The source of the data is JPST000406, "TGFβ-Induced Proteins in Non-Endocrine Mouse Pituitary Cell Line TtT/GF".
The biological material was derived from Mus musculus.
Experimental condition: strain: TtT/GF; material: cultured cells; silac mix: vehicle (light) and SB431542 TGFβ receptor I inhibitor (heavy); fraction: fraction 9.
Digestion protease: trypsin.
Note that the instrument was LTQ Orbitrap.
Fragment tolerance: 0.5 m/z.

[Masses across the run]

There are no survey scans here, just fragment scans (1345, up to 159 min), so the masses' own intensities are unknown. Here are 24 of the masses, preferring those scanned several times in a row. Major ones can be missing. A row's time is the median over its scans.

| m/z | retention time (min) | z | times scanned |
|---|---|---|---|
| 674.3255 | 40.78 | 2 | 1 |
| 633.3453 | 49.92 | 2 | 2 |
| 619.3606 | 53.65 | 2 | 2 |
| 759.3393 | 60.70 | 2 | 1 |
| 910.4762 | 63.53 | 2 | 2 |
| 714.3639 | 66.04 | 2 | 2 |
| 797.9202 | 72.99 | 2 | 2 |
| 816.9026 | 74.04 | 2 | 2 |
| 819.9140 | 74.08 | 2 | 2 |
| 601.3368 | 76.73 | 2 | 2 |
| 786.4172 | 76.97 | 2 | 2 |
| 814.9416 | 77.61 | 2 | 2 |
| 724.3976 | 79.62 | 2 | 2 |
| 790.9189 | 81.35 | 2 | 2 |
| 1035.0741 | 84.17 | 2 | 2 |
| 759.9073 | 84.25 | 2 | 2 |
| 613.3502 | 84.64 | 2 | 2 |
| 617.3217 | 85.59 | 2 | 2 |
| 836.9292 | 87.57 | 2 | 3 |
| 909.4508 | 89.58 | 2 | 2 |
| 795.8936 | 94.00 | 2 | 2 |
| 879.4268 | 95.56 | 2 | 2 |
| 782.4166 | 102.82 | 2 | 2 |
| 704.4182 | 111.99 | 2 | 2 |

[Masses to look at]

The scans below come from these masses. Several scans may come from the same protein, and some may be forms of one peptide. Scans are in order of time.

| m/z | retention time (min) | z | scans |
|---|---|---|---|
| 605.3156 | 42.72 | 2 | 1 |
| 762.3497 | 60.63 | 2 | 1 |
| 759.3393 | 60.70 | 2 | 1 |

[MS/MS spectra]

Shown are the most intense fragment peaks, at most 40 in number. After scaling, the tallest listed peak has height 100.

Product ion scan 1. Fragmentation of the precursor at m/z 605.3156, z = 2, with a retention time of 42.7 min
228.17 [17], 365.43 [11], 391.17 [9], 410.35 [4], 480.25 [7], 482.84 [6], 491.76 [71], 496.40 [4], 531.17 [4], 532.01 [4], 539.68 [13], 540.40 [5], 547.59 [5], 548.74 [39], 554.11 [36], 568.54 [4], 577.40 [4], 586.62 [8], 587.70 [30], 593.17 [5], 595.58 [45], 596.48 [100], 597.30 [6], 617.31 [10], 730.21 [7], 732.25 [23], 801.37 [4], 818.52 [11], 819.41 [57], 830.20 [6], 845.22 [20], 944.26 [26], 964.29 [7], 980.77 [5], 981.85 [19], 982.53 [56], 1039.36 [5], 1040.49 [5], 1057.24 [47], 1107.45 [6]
Interpreted peaks: y3 +VIK[Label:13C(6)] at 365.43, y4 +D at 480.25, y5 +H at 617.31, y6 +D at 732.25, y7 +S at 819.41, y7 2+ at 410.35, y8 +Y at 982.53, y8 2+ at 491.76, y9 2+ +N at 548.74, b2 +LN at 228.17, b3 +Y at 391.17, b5 +SD at 593.17, b6 +H at 730.21, b7 +D at 845.22, b8 +V at 944.26, b9 +I at 1057.24, y7-H2O at 801.37, y8-H2O at 964.29, y8-H2O 2+ at 482.84, y9-H2O 2+ at 539.68, b9-H2O at 1039.36, b9-NH3 at 1040.49, prec-H2O 2+ at 596.48
Best match: LNYSDHDVIK[Label:13C(6)] (very high)

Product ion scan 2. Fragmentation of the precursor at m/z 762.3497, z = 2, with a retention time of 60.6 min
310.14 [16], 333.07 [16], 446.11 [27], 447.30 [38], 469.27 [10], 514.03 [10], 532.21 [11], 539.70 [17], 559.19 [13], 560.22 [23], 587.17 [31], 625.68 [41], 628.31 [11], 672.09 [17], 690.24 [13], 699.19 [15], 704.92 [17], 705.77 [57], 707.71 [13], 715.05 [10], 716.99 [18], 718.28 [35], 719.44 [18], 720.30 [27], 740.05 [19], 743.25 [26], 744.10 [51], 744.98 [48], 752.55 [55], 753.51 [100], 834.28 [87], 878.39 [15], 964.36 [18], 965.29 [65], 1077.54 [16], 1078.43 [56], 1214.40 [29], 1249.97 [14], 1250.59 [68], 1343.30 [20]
Interpreted peaks: y2 +ER[Label:13C(6)] at 310.14, y3 +H at 447.30, y4 +L at 560.22, y5 +C[Carbamidomethyl] at 720.30, y6 +N at 834.28, y7 +M at 965.29, y8 +L at 1078.43, y8 2+ at 539.70, y10 +GD at 1250.59, y10 2+ at 625.68, y11 2+ +C[Carbamidomethyl] at 705.77, b4 at 446.11, b5 +L at 559.19, b6 +M at 690.24, b8 +NC[Carbamidomethyl] at 964.36, b10 +LH at 1214.40, prec-H2O 2+ at 753.51
Best match: LC[Carbamidomethyl]GDLMNC[Carbamidomethyl]LHER[Label:13C(6)] (very high)

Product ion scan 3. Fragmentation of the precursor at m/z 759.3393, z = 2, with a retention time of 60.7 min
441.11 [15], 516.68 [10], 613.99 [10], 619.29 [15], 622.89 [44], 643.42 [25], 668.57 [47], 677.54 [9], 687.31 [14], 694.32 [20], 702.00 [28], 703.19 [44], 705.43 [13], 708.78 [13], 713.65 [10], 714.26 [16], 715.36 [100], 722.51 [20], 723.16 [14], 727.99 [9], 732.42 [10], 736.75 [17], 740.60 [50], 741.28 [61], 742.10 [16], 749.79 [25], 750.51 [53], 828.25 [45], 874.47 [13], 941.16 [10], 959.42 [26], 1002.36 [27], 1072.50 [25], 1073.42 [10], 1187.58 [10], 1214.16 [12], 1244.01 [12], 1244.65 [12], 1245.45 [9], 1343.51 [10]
Against scan 2, this peptide measures about 6.02 Da lighter. Moved by the same mass: scan 2's y3 to 441.11, y5 to 714.26, y6 to 828.25, y7 to 959.42, y8 to 1072.50.
Interpreted peaks: y3 +HER at 441.11, y5 +C[Carbamidomethyl]L at 714.26, y6 +N at 828.25, y7 +M at 959.42, y8 +L at 1072.50, y9 +D at 1187.58, y10 +G at 1244.65, y10 2+ at 622.89, y11 2+ +C[Carbamidomethyl] at 703.19, b11 at 1343.51, prec-H2O 2+ at 750.51, y8 isotope at 1073.42, y10 isotope at 1245.45
Best match: LC[Carbamidomethyl]GDLMNC[Carbamidomethyl]LHER (very high)

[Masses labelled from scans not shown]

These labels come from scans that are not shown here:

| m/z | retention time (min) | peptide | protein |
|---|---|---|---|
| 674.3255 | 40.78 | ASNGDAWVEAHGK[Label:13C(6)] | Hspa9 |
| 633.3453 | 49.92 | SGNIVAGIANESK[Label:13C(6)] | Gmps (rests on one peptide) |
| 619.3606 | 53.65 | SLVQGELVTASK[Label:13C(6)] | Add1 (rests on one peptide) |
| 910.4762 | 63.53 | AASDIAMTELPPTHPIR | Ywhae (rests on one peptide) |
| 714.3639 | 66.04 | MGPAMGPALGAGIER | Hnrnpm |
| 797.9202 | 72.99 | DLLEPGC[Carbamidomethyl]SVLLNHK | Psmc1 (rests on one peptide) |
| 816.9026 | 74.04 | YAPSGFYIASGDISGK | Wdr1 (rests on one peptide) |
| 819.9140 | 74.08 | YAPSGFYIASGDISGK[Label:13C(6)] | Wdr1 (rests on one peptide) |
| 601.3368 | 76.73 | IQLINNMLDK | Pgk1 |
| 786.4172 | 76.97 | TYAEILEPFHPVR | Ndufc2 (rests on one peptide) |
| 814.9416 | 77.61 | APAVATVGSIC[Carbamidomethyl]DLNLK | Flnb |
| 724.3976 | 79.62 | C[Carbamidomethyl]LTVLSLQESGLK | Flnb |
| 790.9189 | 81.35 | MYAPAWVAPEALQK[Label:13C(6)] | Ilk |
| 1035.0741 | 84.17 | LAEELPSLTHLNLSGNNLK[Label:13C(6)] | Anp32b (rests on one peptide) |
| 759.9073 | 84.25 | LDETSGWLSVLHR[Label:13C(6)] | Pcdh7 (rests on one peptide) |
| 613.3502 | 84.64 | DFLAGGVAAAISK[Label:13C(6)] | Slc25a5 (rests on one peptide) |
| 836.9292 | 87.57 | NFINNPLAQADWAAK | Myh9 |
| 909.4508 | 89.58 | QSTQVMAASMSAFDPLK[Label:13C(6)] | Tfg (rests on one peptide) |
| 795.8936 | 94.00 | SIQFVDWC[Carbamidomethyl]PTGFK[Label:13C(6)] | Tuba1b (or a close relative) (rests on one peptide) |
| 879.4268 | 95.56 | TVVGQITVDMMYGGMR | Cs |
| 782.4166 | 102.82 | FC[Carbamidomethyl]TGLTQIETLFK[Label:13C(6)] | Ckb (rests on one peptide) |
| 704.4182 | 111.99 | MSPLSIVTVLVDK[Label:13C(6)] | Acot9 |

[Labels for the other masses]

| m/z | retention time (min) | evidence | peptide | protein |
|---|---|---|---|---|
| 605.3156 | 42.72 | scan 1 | LNYSDHDVIK[Label:13C(6)] | Ap2m1 |
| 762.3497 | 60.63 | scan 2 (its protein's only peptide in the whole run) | LC[Carbamidomethyl]GDLMNC[Carbamidomethyl]LHER[Label:13C(6)] | Pacsin2 (rests on one peptide) |
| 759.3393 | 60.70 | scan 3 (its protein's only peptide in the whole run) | LC[Carbamidomethyl]GDLMNC[Carbamidomethyl]LHER | Pacsin2 (rests on one peptide) |
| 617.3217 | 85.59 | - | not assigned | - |